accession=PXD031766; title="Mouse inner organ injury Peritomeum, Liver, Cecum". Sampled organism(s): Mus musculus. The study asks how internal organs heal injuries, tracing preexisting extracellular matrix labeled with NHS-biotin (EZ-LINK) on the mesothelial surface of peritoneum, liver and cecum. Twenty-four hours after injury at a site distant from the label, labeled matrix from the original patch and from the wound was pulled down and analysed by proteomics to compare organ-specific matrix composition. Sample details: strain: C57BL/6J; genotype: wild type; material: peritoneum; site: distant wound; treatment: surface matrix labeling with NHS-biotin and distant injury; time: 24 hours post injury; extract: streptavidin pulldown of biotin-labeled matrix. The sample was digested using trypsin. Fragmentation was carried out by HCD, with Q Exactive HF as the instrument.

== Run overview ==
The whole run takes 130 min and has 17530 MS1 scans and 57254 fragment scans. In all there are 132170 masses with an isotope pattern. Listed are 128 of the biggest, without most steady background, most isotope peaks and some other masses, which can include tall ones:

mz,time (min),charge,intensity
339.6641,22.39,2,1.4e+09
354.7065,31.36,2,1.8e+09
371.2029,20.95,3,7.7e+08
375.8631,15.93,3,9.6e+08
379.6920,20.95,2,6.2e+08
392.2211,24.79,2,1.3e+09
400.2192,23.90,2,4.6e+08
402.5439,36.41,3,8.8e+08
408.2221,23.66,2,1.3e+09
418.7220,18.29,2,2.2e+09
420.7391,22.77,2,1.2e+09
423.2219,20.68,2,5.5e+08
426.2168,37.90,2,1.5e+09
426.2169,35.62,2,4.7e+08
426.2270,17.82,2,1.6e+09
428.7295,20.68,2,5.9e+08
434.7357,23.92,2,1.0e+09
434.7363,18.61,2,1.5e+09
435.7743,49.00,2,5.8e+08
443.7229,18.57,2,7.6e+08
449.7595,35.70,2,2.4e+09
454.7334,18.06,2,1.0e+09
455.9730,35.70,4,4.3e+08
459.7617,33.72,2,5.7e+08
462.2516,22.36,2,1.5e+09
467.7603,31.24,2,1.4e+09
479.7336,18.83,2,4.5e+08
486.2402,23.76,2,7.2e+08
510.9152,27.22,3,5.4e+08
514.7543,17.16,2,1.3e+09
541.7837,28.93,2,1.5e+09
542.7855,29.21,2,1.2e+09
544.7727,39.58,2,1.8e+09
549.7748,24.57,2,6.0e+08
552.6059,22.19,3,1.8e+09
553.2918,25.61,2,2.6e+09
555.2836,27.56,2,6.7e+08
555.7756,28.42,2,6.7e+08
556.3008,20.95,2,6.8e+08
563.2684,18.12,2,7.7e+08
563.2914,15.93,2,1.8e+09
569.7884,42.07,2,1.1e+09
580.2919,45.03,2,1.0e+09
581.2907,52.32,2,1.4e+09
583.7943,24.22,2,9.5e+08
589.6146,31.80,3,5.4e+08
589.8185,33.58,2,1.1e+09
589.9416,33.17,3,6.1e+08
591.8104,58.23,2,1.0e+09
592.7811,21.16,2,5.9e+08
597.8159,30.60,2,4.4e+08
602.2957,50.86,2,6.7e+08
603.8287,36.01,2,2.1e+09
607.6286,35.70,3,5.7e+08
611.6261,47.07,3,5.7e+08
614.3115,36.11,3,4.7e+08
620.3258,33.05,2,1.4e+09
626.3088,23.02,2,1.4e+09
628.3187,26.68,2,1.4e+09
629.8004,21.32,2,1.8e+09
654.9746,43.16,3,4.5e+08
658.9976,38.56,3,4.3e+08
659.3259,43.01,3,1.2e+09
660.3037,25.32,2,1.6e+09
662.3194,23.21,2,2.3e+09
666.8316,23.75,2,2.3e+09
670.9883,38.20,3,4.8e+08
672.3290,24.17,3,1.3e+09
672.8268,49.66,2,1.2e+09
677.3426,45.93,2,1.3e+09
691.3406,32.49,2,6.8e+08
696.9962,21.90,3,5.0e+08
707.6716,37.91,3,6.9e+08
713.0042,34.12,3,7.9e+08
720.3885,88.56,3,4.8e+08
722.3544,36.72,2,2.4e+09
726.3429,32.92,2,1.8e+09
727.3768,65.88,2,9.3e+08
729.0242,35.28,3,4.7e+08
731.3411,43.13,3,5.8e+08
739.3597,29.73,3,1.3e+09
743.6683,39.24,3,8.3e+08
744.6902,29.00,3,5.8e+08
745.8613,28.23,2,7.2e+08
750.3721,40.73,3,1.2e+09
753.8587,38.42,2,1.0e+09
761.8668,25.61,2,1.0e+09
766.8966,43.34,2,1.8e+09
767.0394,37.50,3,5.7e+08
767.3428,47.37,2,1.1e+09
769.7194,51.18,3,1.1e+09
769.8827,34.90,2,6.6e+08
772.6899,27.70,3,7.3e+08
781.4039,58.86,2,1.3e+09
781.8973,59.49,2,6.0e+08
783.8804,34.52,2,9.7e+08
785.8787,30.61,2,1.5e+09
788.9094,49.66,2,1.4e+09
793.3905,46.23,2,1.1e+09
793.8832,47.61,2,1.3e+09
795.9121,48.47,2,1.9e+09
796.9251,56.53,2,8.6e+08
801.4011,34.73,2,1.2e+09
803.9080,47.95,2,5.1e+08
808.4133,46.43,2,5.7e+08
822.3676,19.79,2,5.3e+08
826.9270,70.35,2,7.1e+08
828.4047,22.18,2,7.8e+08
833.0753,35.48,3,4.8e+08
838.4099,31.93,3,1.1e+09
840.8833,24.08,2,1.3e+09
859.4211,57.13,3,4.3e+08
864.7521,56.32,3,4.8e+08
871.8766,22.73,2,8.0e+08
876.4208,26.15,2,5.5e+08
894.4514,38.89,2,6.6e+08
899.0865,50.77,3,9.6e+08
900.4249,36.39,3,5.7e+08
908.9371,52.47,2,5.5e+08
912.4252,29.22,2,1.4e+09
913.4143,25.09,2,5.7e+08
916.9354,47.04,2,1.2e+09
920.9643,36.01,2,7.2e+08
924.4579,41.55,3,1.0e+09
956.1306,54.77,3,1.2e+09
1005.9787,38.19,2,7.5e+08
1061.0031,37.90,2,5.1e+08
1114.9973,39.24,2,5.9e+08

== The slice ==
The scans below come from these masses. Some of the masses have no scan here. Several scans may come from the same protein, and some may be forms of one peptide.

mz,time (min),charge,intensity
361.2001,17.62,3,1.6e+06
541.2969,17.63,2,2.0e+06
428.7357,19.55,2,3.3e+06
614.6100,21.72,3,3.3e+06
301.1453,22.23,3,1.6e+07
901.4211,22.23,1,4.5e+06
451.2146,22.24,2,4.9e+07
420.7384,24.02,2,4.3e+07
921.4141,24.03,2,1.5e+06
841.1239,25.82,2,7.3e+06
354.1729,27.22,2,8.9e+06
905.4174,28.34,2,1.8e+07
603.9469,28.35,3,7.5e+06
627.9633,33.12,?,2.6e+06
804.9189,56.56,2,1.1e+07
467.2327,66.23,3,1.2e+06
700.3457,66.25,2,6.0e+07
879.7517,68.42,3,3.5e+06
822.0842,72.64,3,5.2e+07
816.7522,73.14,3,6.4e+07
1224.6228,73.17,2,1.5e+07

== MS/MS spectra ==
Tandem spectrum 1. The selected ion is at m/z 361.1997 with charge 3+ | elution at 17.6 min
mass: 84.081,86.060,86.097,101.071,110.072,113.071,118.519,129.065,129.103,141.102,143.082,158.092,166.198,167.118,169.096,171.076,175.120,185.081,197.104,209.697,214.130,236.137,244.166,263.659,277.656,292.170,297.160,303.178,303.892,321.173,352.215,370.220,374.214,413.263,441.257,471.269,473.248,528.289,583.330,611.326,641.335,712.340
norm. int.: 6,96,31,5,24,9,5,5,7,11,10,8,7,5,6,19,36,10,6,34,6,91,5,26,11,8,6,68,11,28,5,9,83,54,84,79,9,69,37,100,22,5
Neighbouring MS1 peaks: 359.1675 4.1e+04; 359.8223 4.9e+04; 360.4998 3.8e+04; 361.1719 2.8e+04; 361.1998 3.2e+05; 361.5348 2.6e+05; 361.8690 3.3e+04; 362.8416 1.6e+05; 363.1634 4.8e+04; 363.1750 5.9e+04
Fragment assignments: y1 at 175.12, y3 at 303.18, y4 at 374.21, y5 at 471.27, y5^2 at 236.14, y6 at 528.29, y7 at 641.34, y7^2 at 321.17, b2 at 214.13, b4 at 370.22, b5 at 441.26, b6^2 at 277.66, b7 at 611.33, y1-NH3 at 158.09, b2-NH3 at 197.10, b7-H2O^2 at 297.16, a5 at 413.26, a7 at 583.33, internal GA-CO at 101.07, internal GA at 129.07, internal PA-CO at 141.10, internal P[Oxidation]G-CO at 143.08, internal PA at 169.10, internal P[Oxidation]G at 171.08
Interpretation: GRVGAP[Oxidation]GPAGAR [0.90]

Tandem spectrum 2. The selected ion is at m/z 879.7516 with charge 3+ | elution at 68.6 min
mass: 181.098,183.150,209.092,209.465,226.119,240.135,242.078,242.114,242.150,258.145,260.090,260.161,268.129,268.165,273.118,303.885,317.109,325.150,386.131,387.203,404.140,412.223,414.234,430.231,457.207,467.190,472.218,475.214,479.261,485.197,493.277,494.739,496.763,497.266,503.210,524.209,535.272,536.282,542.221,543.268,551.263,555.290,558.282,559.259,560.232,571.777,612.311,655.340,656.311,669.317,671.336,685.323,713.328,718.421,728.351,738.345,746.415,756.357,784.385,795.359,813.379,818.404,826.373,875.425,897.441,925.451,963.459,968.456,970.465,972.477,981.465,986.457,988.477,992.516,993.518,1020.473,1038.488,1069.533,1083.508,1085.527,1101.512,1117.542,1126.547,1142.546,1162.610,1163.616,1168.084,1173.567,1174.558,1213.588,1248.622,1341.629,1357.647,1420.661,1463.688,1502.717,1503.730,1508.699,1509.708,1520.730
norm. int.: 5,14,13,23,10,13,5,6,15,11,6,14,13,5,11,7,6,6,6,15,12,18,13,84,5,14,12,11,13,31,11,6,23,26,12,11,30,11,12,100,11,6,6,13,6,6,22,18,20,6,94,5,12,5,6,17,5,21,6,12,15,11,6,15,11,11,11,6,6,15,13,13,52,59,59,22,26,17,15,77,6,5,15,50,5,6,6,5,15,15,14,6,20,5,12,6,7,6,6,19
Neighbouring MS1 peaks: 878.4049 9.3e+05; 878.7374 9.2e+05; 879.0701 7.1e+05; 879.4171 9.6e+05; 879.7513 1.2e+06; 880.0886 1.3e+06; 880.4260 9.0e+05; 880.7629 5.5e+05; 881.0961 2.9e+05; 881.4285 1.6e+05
Fragment assignments: none made
Interpretation: no confident match

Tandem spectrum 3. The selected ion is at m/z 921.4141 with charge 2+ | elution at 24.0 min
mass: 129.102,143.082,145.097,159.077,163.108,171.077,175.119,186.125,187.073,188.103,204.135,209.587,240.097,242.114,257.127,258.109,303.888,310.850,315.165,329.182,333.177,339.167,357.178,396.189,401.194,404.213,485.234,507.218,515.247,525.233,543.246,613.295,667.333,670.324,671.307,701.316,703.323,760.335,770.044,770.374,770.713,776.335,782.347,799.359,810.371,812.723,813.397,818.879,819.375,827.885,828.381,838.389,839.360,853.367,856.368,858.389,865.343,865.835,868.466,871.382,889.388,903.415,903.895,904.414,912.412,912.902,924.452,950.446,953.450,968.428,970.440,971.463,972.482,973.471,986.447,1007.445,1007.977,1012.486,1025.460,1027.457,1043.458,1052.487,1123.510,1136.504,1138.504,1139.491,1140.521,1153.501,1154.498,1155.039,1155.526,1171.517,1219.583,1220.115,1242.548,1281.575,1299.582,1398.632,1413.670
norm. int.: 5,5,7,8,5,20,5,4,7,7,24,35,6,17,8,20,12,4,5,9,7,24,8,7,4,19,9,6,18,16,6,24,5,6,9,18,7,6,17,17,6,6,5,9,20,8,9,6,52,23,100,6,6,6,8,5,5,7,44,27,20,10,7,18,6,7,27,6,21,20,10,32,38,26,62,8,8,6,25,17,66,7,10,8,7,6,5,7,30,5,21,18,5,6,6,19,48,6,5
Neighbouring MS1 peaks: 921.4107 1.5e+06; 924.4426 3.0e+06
Fragment assignments: y2 at 204.14, y3 at 333.18, y8 at 776.34, y9 at 889.39, y10 at 986.45, y11 at 1043.46, y12 at 1171.52, y13 at 1242.55, y14 at 1299.58, y15 at 1398.63, y18^2 at 828.38, b2 at 187.07, b6 at 543.25, b8 at 671.31, b9 at 799.36, b10 at 856.37, b11 at 953.45, b13 at 1123.51, y1-H2O at 129.10, y2-H2O at 186.13, y3-H2O at 315.17, y7-H2O at 701.32, y9-H2O at 871.38, y10-H2O at 968.43, y11-H2O at 1025.46, y12-H2O at 1153.50, y12-NH3 at 1154.50, y14-H2O at 1281.58, y18-H2O^2 at 819.38, b6-H2O at 525.23, b9-NH3 at 782.35, b10-NH3 at 839.36, a2 at 159.08, a6 at 515.25, p-H2O^2 at 912.41, p-NH3^2 at 912.90, internal P[Oxidation]G-CO at 143.08, internal P[Oxidation]G at 171.08, internal P[Oxidation]GS-H2O at 240.10, internal GAQ at 257.13, internal P[Oxidation]GS at 258.11, internal P[Oxidation]GSV at 357.18, internal QGPP[Oxidation] at 396.19, internal P[Oxidation]GSVGA at 485.23
Interpretation: GEP[Oxidation]GSVGAQGPP[Oxidation]GP[Oxidation]SGEEGK [0.70]

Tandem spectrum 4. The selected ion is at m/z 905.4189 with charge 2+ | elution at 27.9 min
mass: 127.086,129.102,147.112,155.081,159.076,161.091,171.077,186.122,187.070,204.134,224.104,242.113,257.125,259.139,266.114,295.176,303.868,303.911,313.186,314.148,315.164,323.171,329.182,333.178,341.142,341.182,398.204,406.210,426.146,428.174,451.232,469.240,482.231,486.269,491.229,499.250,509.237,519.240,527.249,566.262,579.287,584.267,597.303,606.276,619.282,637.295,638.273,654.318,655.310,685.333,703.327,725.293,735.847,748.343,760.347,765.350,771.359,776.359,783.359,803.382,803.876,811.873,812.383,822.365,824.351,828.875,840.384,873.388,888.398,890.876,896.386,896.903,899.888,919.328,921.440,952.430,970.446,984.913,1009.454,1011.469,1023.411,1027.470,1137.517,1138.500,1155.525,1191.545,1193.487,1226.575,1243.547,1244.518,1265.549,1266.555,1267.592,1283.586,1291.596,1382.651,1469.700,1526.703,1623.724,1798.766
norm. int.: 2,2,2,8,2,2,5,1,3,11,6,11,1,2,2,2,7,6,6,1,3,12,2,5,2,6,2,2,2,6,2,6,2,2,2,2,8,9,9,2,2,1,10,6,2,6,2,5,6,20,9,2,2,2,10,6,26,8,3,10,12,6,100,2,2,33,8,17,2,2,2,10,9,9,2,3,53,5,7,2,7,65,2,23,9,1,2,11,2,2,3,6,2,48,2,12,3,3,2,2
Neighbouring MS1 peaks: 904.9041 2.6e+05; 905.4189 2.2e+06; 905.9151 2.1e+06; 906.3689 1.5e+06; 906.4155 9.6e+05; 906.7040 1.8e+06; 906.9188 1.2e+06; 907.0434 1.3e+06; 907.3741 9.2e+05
Fragment assignments: y1 at 147.11, y2 at 204.13, y3 at 333.18, y5 at 519.24, y6 at 606.28, y7 at 703.33, y8 at 760.35, y9 at 873.39, y10 at 970.45, y11 at 1027.47, y12 at 1155.53, y13 at 1226.58, y14 at 1283.59, y15 at 1382.65, y16 at 1469.70, y17 at 1526.70, y18^2 at 812.38, b2 at 187.07, b4 at 341.14, b5 at 428.17, b6 at 527.25, b7 at 584.27, b8 at 655.31, b9 at 783.36, b10 at 840.38, b15 at 1291.60, y1-H2O at 129.10, y2-H2O at 186.12, y3-H2O at 315.16, y10-H2O at 952.43, y11-H2O at 1009.45, y12-H2O at 1137.52, y12-NH3 at 1138.50, y14-NH3 at 1266.56, y18-H2O^2 at 803.38, y18-NH3^2 at 803.88, b3-H2O at 266.11, b6-H2O at 509.24, b7-H2O at 566.26, b8-H2O at 637.30, b9-H2O at 765.35, b10-H2O at 822.37, a2 at 159.08, a6 at 499.25, p-NH3^2 at 896.90, internal PG-CO at 127.09, internal PG at 155.08, internal P[Oxidation]G at 171.08, internal PGS-H2O at 224.10, internal PGS at 242.11, internal GAQ at 257.13, internal GAQG at 314.15, internal PGSV at 341.18, internal PGSVG at 398.20, internal PGSVGA at 469.24
Interpretation: GEPGSVGAQGPP[Oxidation]GPSGEEGK [0.90]

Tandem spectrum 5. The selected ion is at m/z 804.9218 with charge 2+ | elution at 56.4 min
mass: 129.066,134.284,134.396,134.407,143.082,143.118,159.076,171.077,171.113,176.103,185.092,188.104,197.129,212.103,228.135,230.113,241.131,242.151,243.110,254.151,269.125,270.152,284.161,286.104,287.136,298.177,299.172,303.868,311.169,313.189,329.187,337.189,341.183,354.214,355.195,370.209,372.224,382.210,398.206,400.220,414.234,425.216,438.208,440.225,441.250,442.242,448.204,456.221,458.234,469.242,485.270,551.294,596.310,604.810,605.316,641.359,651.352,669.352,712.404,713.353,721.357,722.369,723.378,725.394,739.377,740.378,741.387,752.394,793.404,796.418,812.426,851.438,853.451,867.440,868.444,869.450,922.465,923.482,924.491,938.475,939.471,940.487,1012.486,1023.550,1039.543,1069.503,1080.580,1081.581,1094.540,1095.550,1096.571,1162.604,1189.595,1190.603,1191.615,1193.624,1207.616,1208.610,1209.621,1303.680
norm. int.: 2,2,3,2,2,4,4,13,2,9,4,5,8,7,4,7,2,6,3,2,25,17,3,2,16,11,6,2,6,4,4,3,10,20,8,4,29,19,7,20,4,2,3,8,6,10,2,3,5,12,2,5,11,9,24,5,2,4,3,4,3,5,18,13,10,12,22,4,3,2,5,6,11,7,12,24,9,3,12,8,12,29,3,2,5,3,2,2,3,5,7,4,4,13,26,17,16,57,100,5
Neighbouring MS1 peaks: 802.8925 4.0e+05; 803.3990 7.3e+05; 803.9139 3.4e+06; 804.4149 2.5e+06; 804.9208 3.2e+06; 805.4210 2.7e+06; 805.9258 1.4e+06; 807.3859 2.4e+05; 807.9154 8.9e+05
Fragment assignments: y4 at 458.23, y7 at 741.39, y8 at 812.43, y9 at 869.45, y10 at 940.49, y11 at 1039.54, y12 at 1096.57, y13 at 1209.62, y13^2 at 605.32, b2 at 129.07, b3 at 230.11, b4 at 287.14, b5 at 400.22, b8 at 669.35, b11 at 868.44, y4-H2O at 440.23, b3-H2O at 212.10, b4-H2O at 269.13, b5-H2O at 382.21, b8-H2O at 651.35, b16-H2O at 1303.68, a5 at 372.22, a8 at 641.36, p-NH3^2 at 796.42, internal GVA at 228.14, internal GLP[Oxidation] at 284.16, internal VAGA at 299.17, internal GLP[Oxidation]G at 341.18, internal AP[Oxidation]GL at 355.20, internal P[Oxidation]GVAG at 398.21, internal P[Oxidation]GVAGA at 469.24
Interpretation: GATGLP[Oxidation]GVAGAP[Oxidation]GLP[Oxidation]GP[Oxidation]R [0.75]

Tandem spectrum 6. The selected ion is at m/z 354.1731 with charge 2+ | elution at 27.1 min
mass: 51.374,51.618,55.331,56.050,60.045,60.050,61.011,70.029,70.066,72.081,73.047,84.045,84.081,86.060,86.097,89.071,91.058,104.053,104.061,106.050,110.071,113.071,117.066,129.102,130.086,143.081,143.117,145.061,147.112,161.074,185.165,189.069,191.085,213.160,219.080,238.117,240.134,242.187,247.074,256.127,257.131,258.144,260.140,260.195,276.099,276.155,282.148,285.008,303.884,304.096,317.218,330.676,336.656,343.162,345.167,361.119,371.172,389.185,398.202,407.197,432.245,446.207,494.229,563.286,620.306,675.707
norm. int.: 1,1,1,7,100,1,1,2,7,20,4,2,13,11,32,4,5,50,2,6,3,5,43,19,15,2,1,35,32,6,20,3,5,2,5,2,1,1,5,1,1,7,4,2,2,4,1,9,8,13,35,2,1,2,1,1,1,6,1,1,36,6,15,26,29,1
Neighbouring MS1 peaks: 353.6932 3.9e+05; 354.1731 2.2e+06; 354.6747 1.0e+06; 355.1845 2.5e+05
Fragment assignments: y1 at 147.11, y2 at 260.20, y3 at 317.22, y4 at 432.25, y5 at 563.29, y5^2 at 282.15, y6 at 620.31, b2 at 145.06, b3 at 276.10, y1-H2O at 129.10, y1-NH3 at 130.09, y2-H2O at 242.19, a1 at 60.05, a2 at 117.07, p-H2O^2 at 345.17, internal GM-CO at 161.07, internal GM at 189.07, internal MD-CO at 219.08, internal MD at 247.07, internal GMD at 304.10, internal GMDG at 361.12, immonium K-NH3 at 84.08, immonium L/I at 86.10, immonium M at 104.05
Interpretation: SGMDGLK [0.99]

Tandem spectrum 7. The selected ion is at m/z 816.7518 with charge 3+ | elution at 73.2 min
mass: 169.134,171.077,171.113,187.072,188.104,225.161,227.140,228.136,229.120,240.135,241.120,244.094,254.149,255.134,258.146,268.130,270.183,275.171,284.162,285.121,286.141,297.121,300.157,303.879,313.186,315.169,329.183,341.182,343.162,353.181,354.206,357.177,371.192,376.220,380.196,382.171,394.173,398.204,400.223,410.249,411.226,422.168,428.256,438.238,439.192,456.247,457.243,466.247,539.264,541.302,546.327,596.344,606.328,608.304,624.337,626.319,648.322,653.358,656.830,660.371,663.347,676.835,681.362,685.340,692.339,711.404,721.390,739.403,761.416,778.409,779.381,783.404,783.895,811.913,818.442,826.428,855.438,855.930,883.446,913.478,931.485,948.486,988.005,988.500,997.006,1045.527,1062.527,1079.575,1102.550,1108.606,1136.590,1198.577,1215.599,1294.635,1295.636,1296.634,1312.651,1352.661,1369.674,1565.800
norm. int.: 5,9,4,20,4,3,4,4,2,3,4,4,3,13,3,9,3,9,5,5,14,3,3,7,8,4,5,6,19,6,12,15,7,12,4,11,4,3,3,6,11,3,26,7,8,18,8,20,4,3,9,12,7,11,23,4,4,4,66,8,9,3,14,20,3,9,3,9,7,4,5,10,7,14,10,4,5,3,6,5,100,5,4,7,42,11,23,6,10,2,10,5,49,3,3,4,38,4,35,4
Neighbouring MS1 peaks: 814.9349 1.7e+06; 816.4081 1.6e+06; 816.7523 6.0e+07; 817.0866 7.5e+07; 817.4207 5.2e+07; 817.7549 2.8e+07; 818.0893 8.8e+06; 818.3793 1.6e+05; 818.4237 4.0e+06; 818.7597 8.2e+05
Fragment assignments: y3 at 275.17, y4 at 376.22, y6 at 546.33, y7 at 660.37, y8 at 761.42, y9 at 818.44, y10 at 931.49, y10^2 at 466.25, y11 at 1045.53, y12 at 1102.55, y13 at 1215.60, y13^2 at 608.30, y14 at 1312.65, y14^2 at 656.83, y15 at 1369.67, y15^2 at 685.34, y17 at 1565.80, y17^2 at 783.40, y18^2 at 811.91, y22^2 at 997.01, b2 at 187.07, b3 at 286.14, b4 at 343.16, b5 at 456.25, b7 at 626.32, b8 at 739.40, b9 at 826.43, b10 at 883.45, b12 at 1079.58, b13 at 1136.59, y10-H2O at 913.48, y10-H2O^2 at 457.24, y13-NH3 at 1198.58, y14-H2O at 1294.64, y14-NH3 at 1295.64, y14-NH3^2 at 648.32, y15-NH3 at 1352.66, y22-H2O^2 at 988.01, y22-NH3^2 at 988.50, b3-H2O at 268.13, b5-H2O at 438.24, b8-H2O at 721.39, a3 at 258.15, a4 at 315.17, a8 at 711.40, a13 at 1108.61, internal P[Oxidation]G at 171.08, internal GL at 171.11, internal LP[Oxidation] at 227.14, internal EV at 229.12, internal GPV at 254.15, internal VGL at 270.18, internal GLP[Oxidation] at 284.16, internal P[Oxidation]GN at 285.12, internal GLTG at 329.18, internal GLP[Oxidation]G at 341.18, internal P[Oxidation]GLS at 371.19, internal PP[Oxidation]GN at 382.17, y14-NH3 M+1 at 1296.63
Interpretation: GEVGLP[Oxidation]GLSGPVGPP[Oxidation]GNP[Oxidation]GTNGLTGAK [0.70]

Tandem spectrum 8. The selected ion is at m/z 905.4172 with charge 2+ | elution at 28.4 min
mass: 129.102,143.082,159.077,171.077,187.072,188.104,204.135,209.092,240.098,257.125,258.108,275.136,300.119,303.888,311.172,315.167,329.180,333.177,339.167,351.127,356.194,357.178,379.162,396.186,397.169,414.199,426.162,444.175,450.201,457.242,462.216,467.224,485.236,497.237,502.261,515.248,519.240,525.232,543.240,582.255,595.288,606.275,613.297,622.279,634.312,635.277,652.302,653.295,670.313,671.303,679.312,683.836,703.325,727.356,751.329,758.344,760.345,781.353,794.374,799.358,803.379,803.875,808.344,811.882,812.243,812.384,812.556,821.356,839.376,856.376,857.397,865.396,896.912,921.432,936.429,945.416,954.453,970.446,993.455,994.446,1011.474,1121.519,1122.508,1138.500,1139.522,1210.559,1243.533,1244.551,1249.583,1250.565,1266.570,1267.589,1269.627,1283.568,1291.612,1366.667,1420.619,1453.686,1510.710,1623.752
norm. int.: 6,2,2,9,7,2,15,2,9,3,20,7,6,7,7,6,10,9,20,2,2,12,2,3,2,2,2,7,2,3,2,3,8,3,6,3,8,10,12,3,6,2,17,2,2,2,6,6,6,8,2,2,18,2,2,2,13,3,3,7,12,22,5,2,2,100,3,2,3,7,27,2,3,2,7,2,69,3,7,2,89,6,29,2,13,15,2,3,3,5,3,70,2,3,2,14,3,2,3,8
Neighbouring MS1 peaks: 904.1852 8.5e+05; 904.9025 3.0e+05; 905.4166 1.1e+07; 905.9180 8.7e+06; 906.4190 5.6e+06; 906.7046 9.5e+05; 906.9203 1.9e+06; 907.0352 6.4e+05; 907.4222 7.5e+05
Same precursor as scan 4. A modification may sit on another residue here, which would move the fragments between the two sites. Shared peaks include that scan's b15, y2, y3, y5, y6, y7, y8 and y18^2.
Fragment assignments: y2 at 204.14, y3 at 333.18, y4 at 462.22, y5 at 519.24, y6 at 606.28, y7 at 703.33, y8 at 760.35, y9 at 857.40, y10 at 954.45, y11 at 1011.47, y12 at 1139.52, y13 at 1210.56, y14 at 1267.59, y14^2 at 634.31, y15 at 1366.67, y15^2 at 683.84, y16 at 1453.69, y16^2 at 727.36, y17 at 1510.71, y18 at 1623.75, y18^2 at 812.38, b2 at 187.07, b3 at 300.12, b5 at 444.18, b6 at 543.24, b8 at 671.30, b9 at 799.36, b10 at 856.38, b15 at 1291.61, y1-H2O at 129.10, y3-H2O at 315.17, y9-H2O at 839.38, y10-H2O at 936.43, y11-H2O at 993.46, y11-NH3 at 994.45, y11-H2O^2 at 497.24, y12-H2O at 1121.52, y12-NH3 at 1122.51, y14-H2O at 1249.58, y14-NH3 at 1250.57, y18-H2O^2 at 803.38, y18-NH3^2 at 803.88, b5-H2O at 426.16, b6-H2O at 525.23, b7-H2O at 582.26, b8-H2O at 653.30, b9-H2O at 781.35, a2 at 159.08, a6 at 515.25, p-NH3^2 at 896.91, internal P[Oxidation]G-CO at 143.08, internal P[Oxidation]G at 171.08, internal P[Oxidation]GS-H2O at 240.10, internal GAQ at 257.13, internal P[Oxidation]GS at 258.11, internal PGPS at 339.17, internal VGAQ at 356.19, internal P[Oxidation]GSV at 357.18, internal PGPSG at 396.19, internal P[Oxidation]GSVG at 414.20, internal P[Oxidation]GSVGA at 485.24
Interpretation: GEP[Oxidation]GSVGAQGPPGPSGEEGK [0.90]

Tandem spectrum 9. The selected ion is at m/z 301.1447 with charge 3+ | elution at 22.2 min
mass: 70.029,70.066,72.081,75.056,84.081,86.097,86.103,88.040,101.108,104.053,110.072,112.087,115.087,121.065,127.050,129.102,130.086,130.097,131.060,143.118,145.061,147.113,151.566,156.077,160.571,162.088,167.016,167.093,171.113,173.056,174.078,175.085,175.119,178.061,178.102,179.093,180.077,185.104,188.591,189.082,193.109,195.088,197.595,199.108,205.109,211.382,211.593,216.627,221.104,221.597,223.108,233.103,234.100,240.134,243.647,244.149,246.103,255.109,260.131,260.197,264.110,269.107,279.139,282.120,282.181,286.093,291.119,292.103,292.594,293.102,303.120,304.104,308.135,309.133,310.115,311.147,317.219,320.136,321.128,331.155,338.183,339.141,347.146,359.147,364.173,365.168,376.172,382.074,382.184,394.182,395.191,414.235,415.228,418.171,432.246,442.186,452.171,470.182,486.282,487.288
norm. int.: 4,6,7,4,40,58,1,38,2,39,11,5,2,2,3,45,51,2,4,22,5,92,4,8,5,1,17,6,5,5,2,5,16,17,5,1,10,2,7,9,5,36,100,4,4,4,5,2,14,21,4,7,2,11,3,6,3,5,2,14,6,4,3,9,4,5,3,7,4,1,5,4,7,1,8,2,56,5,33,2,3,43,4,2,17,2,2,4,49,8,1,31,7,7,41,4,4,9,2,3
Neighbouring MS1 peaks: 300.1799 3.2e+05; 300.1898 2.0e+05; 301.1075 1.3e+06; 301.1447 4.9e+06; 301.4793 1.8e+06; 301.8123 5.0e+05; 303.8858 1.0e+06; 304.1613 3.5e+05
Against scan 6, the neutral mass is about 194.08 Da heavier. Shared peaks include scan 6's y1, y2, y3 and y4. Moved by the same mass: that scan's b2 to 339.14 (b4 here), b3 to 470.18 (b5 here).
Fragment assignments: y1 at 147.11, y2 at 260.20, y3 at 317.22, y4 at 432.25, y4^2 at 216.63, b2 at 195.09, b3 at 282.12, b4 at 339.14, b5 at 470.18, y1-H2O at 129.10, y1-NH3 at 130.09, y4-H2O at 414.24, b3-H2O at 264.11, b4-H2O at 321.13, b5-H2O at 452.17, a2 at 167.09, a4 at 311.15, a5 at 442.19, internal SG-H2O at 127.05, internal GL-CO at 143.12, internal SG at 145.06, internal GL at 171.11, internal DG at 173.06, immonium K-NH3 at 84.08, immonium L/I at 86.10, immonium D at 88.04, immonium K at 101.11, immonium M at 104.05, immonium H at 110.07
Interpretation: GHSGMDGLK [0.99]

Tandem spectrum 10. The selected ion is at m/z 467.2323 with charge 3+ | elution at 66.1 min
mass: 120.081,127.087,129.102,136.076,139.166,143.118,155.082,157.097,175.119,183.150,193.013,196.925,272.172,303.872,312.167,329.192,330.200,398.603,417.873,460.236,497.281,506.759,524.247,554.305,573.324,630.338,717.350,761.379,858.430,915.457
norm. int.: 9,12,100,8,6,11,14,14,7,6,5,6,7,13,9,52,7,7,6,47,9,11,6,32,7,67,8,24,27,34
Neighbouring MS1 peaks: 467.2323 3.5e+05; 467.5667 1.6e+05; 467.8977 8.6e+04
Fragment assignments: y1 at 175.12, y2 at 272.17, y3 at 329.19, y4 at 460.24, y5 at 573.32, y6 at 630.34, y7 at 761.38, y8 at 858.43, y9 at 915.46, y10^2 at 506.76, b2 at 157.10, y3-NH3 at 312.17, b7-H2O at 524.25, a2 at 129.10, internal GP-CO at 127.09, internal GP at 155.08
Interpretation: GVSSGPGPMGLMGPR [0.99]

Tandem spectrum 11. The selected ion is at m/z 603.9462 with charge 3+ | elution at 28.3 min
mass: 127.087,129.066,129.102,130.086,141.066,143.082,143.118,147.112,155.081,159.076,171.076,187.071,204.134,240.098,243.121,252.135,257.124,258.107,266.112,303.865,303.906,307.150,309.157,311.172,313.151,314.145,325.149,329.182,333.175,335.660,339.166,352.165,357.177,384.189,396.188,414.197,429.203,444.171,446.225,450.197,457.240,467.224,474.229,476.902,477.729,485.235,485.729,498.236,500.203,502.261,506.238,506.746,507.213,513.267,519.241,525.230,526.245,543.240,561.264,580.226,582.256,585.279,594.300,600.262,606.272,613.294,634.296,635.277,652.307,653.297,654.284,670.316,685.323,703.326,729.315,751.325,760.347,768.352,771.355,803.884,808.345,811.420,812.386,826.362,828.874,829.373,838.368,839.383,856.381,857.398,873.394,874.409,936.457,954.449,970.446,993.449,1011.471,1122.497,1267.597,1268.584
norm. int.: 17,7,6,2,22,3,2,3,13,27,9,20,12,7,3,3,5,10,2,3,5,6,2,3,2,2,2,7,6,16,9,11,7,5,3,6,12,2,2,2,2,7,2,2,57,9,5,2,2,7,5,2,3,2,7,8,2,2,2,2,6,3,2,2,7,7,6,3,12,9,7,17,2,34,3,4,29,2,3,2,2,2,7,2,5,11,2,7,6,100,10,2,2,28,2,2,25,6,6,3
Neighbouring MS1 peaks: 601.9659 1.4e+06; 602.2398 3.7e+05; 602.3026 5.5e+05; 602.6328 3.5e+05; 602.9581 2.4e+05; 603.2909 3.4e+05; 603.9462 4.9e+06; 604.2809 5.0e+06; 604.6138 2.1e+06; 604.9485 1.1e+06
The same neutral mass as scan 8, at another charge and at about the same time. Shared peaks include scan 8's y6, y7, y8, y9, y10, y11, y14 and y18^2.
Fragment assignments: y1 at 147.11, y2 at 204.13, y3 at 333.18, y5 at 519.24, y6 at 606.27, y7 at 703.33, y7^2 at 352.17, y8 at 760.35, y9 at 857.40, y9^2 at 429.20, y10 at 954.45, y10^2 at 477.73, y11 at 1011.47, y11^2 at 506.24, y14 at 1267.60, y14^2 at 634.30, y18^2 at 812.39, b2 at 187.07, b5 at 444.17, b6 at 543.24, b7 at 600.26, b10 at 856.38, y1-H2O at 129.10, y1-NH3 at 130.09, y9-H2O at 839.38, y12-NH3 at 1122.50, y12-H2O^2 at 561.26, b6-H2O at 525.23, b7-H2O at 582.26, b10-H2O at 838.37, a2 at 159.08, internal GP-CO at 127.09, internal GA at 129.07, internal P[Oxidation]G-CO at 143.08, internal GP at 155.08, internal P[Oxidation]G at 171.08, internal P[Oxidation]GS-H2O at 240.10, internal GPP at 252.14, internal GAQ at 257.12, internal P[Oxidation]GS at 258.11, internal GPPG at 309.16, internal GAQG at 314.15, internal PGPS at 339.17, internal P[Oxidation]GSV at 357.18, internal PGPSG at 396.19, internal P[Oxidation]GSVG at 414.20, internal P[Oxidation]GSVGA at 485.24
Interpretation: GEP[Oxidation]GSVGAQGPPGPSGEEGK [0.70]

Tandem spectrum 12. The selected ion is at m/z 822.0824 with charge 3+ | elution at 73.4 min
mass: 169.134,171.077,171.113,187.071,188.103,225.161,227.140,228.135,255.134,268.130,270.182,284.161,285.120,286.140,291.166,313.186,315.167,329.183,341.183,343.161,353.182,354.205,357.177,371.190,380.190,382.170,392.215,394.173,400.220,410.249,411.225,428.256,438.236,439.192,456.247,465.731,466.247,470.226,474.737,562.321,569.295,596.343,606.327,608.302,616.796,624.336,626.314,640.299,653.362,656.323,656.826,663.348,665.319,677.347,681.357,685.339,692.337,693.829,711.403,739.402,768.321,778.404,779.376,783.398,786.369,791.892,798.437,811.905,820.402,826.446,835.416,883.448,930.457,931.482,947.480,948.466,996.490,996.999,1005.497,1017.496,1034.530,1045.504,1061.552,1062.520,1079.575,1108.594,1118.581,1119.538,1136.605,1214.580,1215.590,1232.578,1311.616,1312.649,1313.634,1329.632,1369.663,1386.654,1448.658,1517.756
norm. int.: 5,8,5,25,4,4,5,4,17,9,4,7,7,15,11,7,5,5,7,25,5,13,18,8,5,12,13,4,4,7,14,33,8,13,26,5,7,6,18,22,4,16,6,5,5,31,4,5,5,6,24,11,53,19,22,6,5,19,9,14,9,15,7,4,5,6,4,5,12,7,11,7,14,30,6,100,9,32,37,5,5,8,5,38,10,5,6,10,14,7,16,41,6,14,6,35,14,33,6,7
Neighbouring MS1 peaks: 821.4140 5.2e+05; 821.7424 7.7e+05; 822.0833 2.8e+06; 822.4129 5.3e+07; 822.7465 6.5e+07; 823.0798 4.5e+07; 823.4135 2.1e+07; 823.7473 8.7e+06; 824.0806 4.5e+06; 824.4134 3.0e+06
Fragment assignments: none made
Interpretation: no peptide assigned

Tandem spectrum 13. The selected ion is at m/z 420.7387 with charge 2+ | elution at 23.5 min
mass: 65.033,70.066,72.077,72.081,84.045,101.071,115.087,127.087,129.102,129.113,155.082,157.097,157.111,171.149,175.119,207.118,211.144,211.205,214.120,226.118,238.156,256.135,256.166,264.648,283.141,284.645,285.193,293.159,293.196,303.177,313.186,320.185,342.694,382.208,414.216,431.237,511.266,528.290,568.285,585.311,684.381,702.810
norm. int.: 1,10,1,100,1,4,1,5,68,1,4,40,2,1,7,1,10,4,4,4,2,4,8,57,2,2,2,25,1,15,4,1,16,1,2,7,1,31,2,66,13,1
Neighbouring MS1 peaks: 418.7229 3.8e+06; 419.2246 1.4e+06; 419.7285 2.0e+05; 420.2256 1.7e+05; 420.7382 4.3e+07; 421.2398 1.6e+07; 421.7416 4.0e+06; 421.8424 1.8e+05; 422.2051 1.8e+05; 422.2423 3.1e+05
Fragment assignments: y1 at 175.12, y3 at 303.18, y4 at 431.24, y5 at 528.29, y5^2 at 264.65, y6 at 585.31, y6^2 at 293.16, y7 at 684.38, y7^2 at 342.69, b2 at 157.10, b3 at 256.17, b4 at 313.19, y5-NH3 at 511.27, y5-NH3^2 at 256.14, y6-NH3 at 568.29, y6-NH3^2 at 284.65, b3-H2O at 238.16, a2 at 129.10, a4 at 285.19, internal GP-CO at 127.09, internal GP at 155.08, internal PQ at 226.12, internal GPQ at 283.14, internal VGPQ at 382.21, immonium P at 70.07, immonium V at 72.08, immonium Q-NH3 at 84.05, immonium Q at 101.07, immonium R at 129.11
Interpretation: GVVGPQGAR [0.99]

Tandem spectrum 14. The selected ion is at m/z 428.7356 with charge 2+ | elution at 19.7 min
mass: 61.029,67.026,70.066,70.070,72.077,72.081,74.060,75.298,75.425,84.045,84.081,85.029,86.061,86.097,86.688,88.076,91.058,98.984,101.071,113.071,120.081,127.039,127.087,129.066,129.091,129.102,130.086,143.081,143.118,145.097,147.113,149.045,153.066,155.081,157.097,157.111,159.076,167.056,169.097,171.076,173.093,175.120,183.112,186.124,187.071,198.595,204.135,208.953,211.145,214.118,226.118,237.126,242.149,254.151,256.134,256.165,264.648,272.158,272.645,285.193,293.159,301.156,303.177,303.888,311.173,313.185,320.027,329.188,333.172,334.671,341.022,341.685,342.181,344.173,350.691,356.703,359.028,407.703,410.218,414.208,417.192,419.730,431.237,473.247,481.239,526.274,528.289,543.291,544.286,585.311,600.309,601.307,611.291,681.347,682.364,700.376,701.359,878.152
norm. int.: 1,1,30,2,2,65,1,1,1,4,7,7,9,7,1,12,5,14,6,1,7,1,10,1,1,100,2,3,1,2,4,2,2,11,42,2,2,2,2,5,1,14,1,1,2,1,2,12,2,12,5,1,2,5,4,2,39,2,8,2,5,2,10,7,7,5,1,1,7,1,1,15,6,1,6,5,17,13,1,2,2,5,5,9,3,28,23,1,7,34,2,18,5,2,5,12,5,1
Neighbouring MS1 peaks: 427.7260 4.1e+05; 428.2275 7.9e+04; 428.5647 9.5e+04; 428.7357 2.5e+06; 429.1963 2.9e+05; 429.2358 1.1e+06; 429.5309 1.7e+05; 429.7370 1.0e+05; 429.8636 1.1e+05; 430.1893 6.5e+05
Compared with scan 13, the neutral mass is about 15.99 Da heavier. The peaks in common include scan 13's b2, b3, b4, y1, y3 and y4. Shifted by that mass, divided by the ion's charge: scan 13's y5 to 544.29, y5^2 to 272.65, y6 to 601.31, y6^2 to 301.16, y7 to 700.38.
Fragment assignments: y1 at 175.12, y3 at 303.18, y4 at 431.24, y5 at 544.29, y5^2 at 272.65, y6 at 601.31, y6^2 at 301.16, y7 at 700.38, y7^2 at 350.69, b2 at 157.10, b3 at 256.17, b4 at 313.19, y4-NH3 at 414.21, y7-NH3^2 at 342.18, a2 at 129.10, a4 at 285.19, p-H2O^2 at 419.73, internal GA at 129.07, internal GP[Oxidation]-CO at 143.08, internal GP[Oxidation] at 171.08, immonium P at 70.07, immonium V at 72.08, immonium Q-NH3 at 84.05, immonium Q at 101.07
Interpretation: GVVGP[Oxidation]QGAR [0.70]

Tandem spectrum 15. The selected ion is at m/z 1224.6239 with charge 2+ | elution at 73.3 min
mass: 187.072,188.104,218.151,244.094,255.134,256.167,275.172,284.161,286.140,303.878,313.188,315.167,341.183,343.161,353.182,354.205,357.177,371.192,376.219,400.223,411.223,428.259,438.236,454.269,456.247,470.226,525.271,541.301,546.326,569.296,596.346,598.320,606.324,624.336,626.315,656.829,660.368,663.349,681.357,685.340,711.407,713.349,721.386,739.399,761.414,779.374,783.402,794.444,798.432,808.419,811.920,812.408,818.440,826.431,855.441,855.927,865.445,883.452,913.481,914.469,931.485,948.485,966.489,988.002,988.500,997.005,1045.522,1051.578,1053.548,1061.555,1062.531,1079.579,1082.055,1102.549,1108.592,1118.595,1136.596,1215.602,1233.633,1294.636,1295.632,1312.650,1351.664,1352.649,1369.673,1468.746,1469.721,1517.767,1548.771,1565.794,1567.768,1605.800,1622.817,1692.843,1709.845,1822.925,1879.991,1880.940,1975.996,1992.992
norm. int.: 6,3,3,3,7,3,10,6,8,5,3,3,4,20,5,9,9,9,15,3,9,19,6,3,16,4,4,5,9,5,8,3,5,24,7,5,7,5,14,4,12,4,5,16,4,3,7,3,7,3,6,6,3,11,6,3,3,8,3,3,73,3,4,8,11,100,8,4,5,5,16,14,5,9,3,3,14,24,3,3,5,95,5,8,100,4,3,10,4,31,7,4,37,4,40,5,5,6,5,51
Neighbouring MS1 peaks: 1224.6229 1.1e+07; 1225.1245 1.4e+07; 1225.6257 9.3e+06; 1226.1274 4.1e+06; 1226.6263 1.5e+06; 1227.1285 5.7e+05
Fragment assignments: y2 at 218.15, y3 at 275.17, y4 at 376.22, y6 at 546.33, y7 at 660.37, y8 at 761.41, y9 at 818.44, y10 at 931.49, y11 at 1045.52, y12 at 1102.55, y13 at 1215.60, y14 at 1312.65, y14^2 at 656.83, y15 at 1369.67, y15^2 at 685.34, y16 at 1468.75, y17 at 1565.79, y17^2 at 783.40, y18 at 1622.82, y19 at 1709.85, y20 at 1822.93, y22 at 1992.99, y22^2 at 997.01, y23^2 at 1053.55, y24^2 at 1082.06, b2 at 187.07, b3 at 286.14, b4 at 343.16, b5 at 456.25, b6 at 569.30, b7 at 626.32, b8 at 739.40, b9 at 826.43, b10 at 883.45, b12 at 1079.58, b13 at 1136.60, b17 at 1517.77, y10-H2O at 913.48, y14-H2O at 1294.64, y14-NH3 at 1295.63, y15-H2O at 1351.66, y15-NH3 at 1352.65, y17-NH3 at 1548.77, y18-NH3 at 1605.80, y22-H2O^2 at 988.00, y22-NH3^2 at 988.50, b5-H2O at 438.24, b8-H2O at 721.39, b9-H2O at 808.42, b10-H2O at 865.45, b12-H2O at 1061.56, b13-H2O at 1118.60, a4 at 315.17, a6 at 541.30, a7 at 598.32, a8 at 711.41, a9 at 798.43, a12 at 1051.58, internal GLP[Oxidation] at 284.16, internal GLP[Oxidation]G at 341.18, internal P[Oxidation]GLS at 371.19, internal P[Oxidation]GLSGP at 525.27
Interpretation: GEVGLP[Oxidation]GLSGPVGPP[Oxidation]GNP[Oxidation]GTNGLTGAK [0.75]

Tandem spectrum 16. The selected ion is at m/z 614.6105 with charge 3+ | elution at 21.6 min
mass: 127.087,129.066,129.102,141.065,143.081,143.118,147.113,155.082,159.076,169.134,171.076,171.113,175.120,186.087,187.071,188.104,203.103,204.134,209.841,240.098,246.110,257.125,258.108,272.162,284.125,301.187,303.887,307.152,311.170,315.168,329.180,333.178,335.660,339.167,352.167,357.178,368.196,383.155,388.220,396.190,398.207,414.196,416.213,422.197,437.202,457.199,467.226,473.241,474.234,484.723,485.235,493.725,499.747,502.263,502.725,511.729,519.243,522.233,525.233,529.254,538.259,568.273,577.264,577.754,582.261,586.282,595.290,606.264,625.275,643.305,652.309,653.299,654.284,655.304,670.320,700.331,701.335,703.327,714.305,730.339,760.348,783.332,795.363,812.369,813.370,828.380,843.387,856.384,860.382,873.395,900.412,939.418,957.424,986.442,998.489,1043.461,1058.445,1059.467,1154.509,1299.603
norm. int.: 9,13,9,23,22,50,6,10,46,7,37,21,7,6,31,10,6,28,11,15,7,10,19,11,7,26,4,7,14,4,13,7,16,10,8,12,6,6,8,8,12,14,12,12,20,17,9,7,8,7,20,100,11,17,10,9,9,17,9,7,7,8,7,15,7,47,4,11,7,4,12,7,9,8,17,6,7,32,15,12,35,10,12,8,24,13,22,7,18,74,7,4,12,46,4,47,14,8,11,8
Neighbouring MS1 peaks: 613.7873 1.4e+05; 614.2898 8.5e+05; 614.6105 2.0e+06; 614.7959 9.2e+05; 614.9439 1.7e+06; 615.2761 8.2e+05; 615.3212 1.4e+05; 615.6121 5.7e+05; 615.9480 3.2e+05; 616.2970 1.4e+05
Against scan 4, this peptide measures about 31.99 Da heavier. The peaks in common include scan 4's y1, y2, y3, y5, y6, y7, y8 and y9. Shifted by that mass, divided by the ion's charge: that scan's y18^2 to 828.38.
Fragment assignments: y1 at 147.11, y2 at 204.13, y3 at 333.18, y5 at 519.24, y6 at 606.26, y7 at 703.33, y7^2 at 352.17, y8 at 760.35, y9 at 873.40, y9^2 at 437.20, y10 at 986.44, y10^2 at 493.73, y11 at 1043.46, y11^2 at 522.23, y18^2 at 828.38, b2 at 187.07, b10 at 856.38, y1-H2O at 129.10, y3-H2O at 315.17, y10-H2O^2 at 484.72, y12-NH3 at 1154.51, y12-H2O^2 at 577.26, y12-NH3^2 at 577.75, b6-H2O at 525.23, b7-H2O at 582.26, b8-H2O at 653.30, a2 at 159.08, internal GP-CO at 127.09, internal GA at 129.07, internal P[Oxidation]G-CO at 143.08, internal GP at 155.08, internal P[Oxidation]G at 171.08, internal QG at 186.09, internal P[Oxidation]GS-H2O at 240.10, internal GAQ at 257.13, internal P[Oxidation]GS at 258.11, internal GP[Oxidation]P[Oxidation] at 284.13, internal P[Oxidation]GSV at 357.18, internal P[Oxidation]GSVG at 414.20, internal P[Oxidation]GSVGA at 485.24
Interpretation: GEP[Oxidation]GSVGAQGP[Oxidation]P[Oxidation]GPSGEEGK [0.60]

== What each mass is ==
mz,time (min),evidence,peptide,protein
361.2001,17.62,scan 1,GRVGAP[Oxidation]GPAGAR,Col1a2
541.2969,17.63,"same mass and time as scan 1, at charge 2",GRVGAP[Oxidation]GPAGAR,Col1a2
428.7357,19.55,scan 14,GVVGP[Oxidation]QGAR (uncertain),"Col1a2, if the peptide is right"
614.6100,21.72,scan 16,GEP[Oxidation]GSVGAQGP[Oxidation]P[Oxidation]GPSGEEGK (uncertain),"Col1a2, if the peptide is right"
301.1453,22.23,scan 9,GHSGMDGLK,Col1a2
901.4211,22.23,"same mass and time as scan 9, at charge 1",GHSGMDGLK,Col1a2
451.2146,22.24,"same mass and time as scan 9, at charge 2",GHSGMDGLK,Col1a2
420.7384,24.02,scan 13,GVVGPQGAR,Col1a2
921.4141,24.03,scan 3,GEP[Oxidation]GSVGAQGPP[Oxidation]GP[Oxidation]SGEEGK (uncertain),"Col1a2, if the peptide is right"
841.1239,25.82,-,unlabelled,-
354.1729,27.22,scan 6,SGMDGLK,Col1a2
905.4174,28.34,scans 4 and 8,GEP[Oxidation]GSVGAQGPPGPSGEEGK,Col1a2
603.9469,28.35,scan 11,GEP[Oxidation]GSVGAQGPPGPSGEEGK (uncertain),"Col1a2, if the peptide is right"
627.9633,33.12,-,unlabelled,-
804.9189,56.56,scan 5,GATGLP[Oxidation]GVAGAP[Oxidation]GLP[Oxidation]GP[Oxidation]R (uncertain),"Col1a2, if the peptide is right"
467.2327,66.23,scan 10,GVSSGPGPMGLMGPR,Col1a2
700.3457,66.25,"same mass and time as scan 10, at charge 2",GVSSGPGPMGLMGPR,Col1a2
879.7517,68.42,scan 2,unlabelled,-
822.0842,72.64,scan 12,unlabelled,-
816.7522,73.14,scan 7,GEVGLP[Oxidation]GLSGPVGPP[Oxidation]GNP[Oxidation]GTNGLTGAK (uncertain),"Col1a2, if the peptide is right"
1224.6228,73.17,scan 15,GEVGLP[Oxidation]GLSGPVGPP[Oxidation]GNP[Oxidation]GTNGLTGAK (uncertain),"Col1a2, if the peptide is right"

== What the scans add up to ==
- Scans 1, 4, 6, 8, 9, 10 and 13: 6 peptides of Collagen alpha-2(I) chain (Col1a2, Q01149). These scans cover residues 91-105, 163-171, 187-195, 229-240 and 367-386 of its 1372 residues. Scans 3, 5, 7, 11, 14, 15 and 16 may belong here too.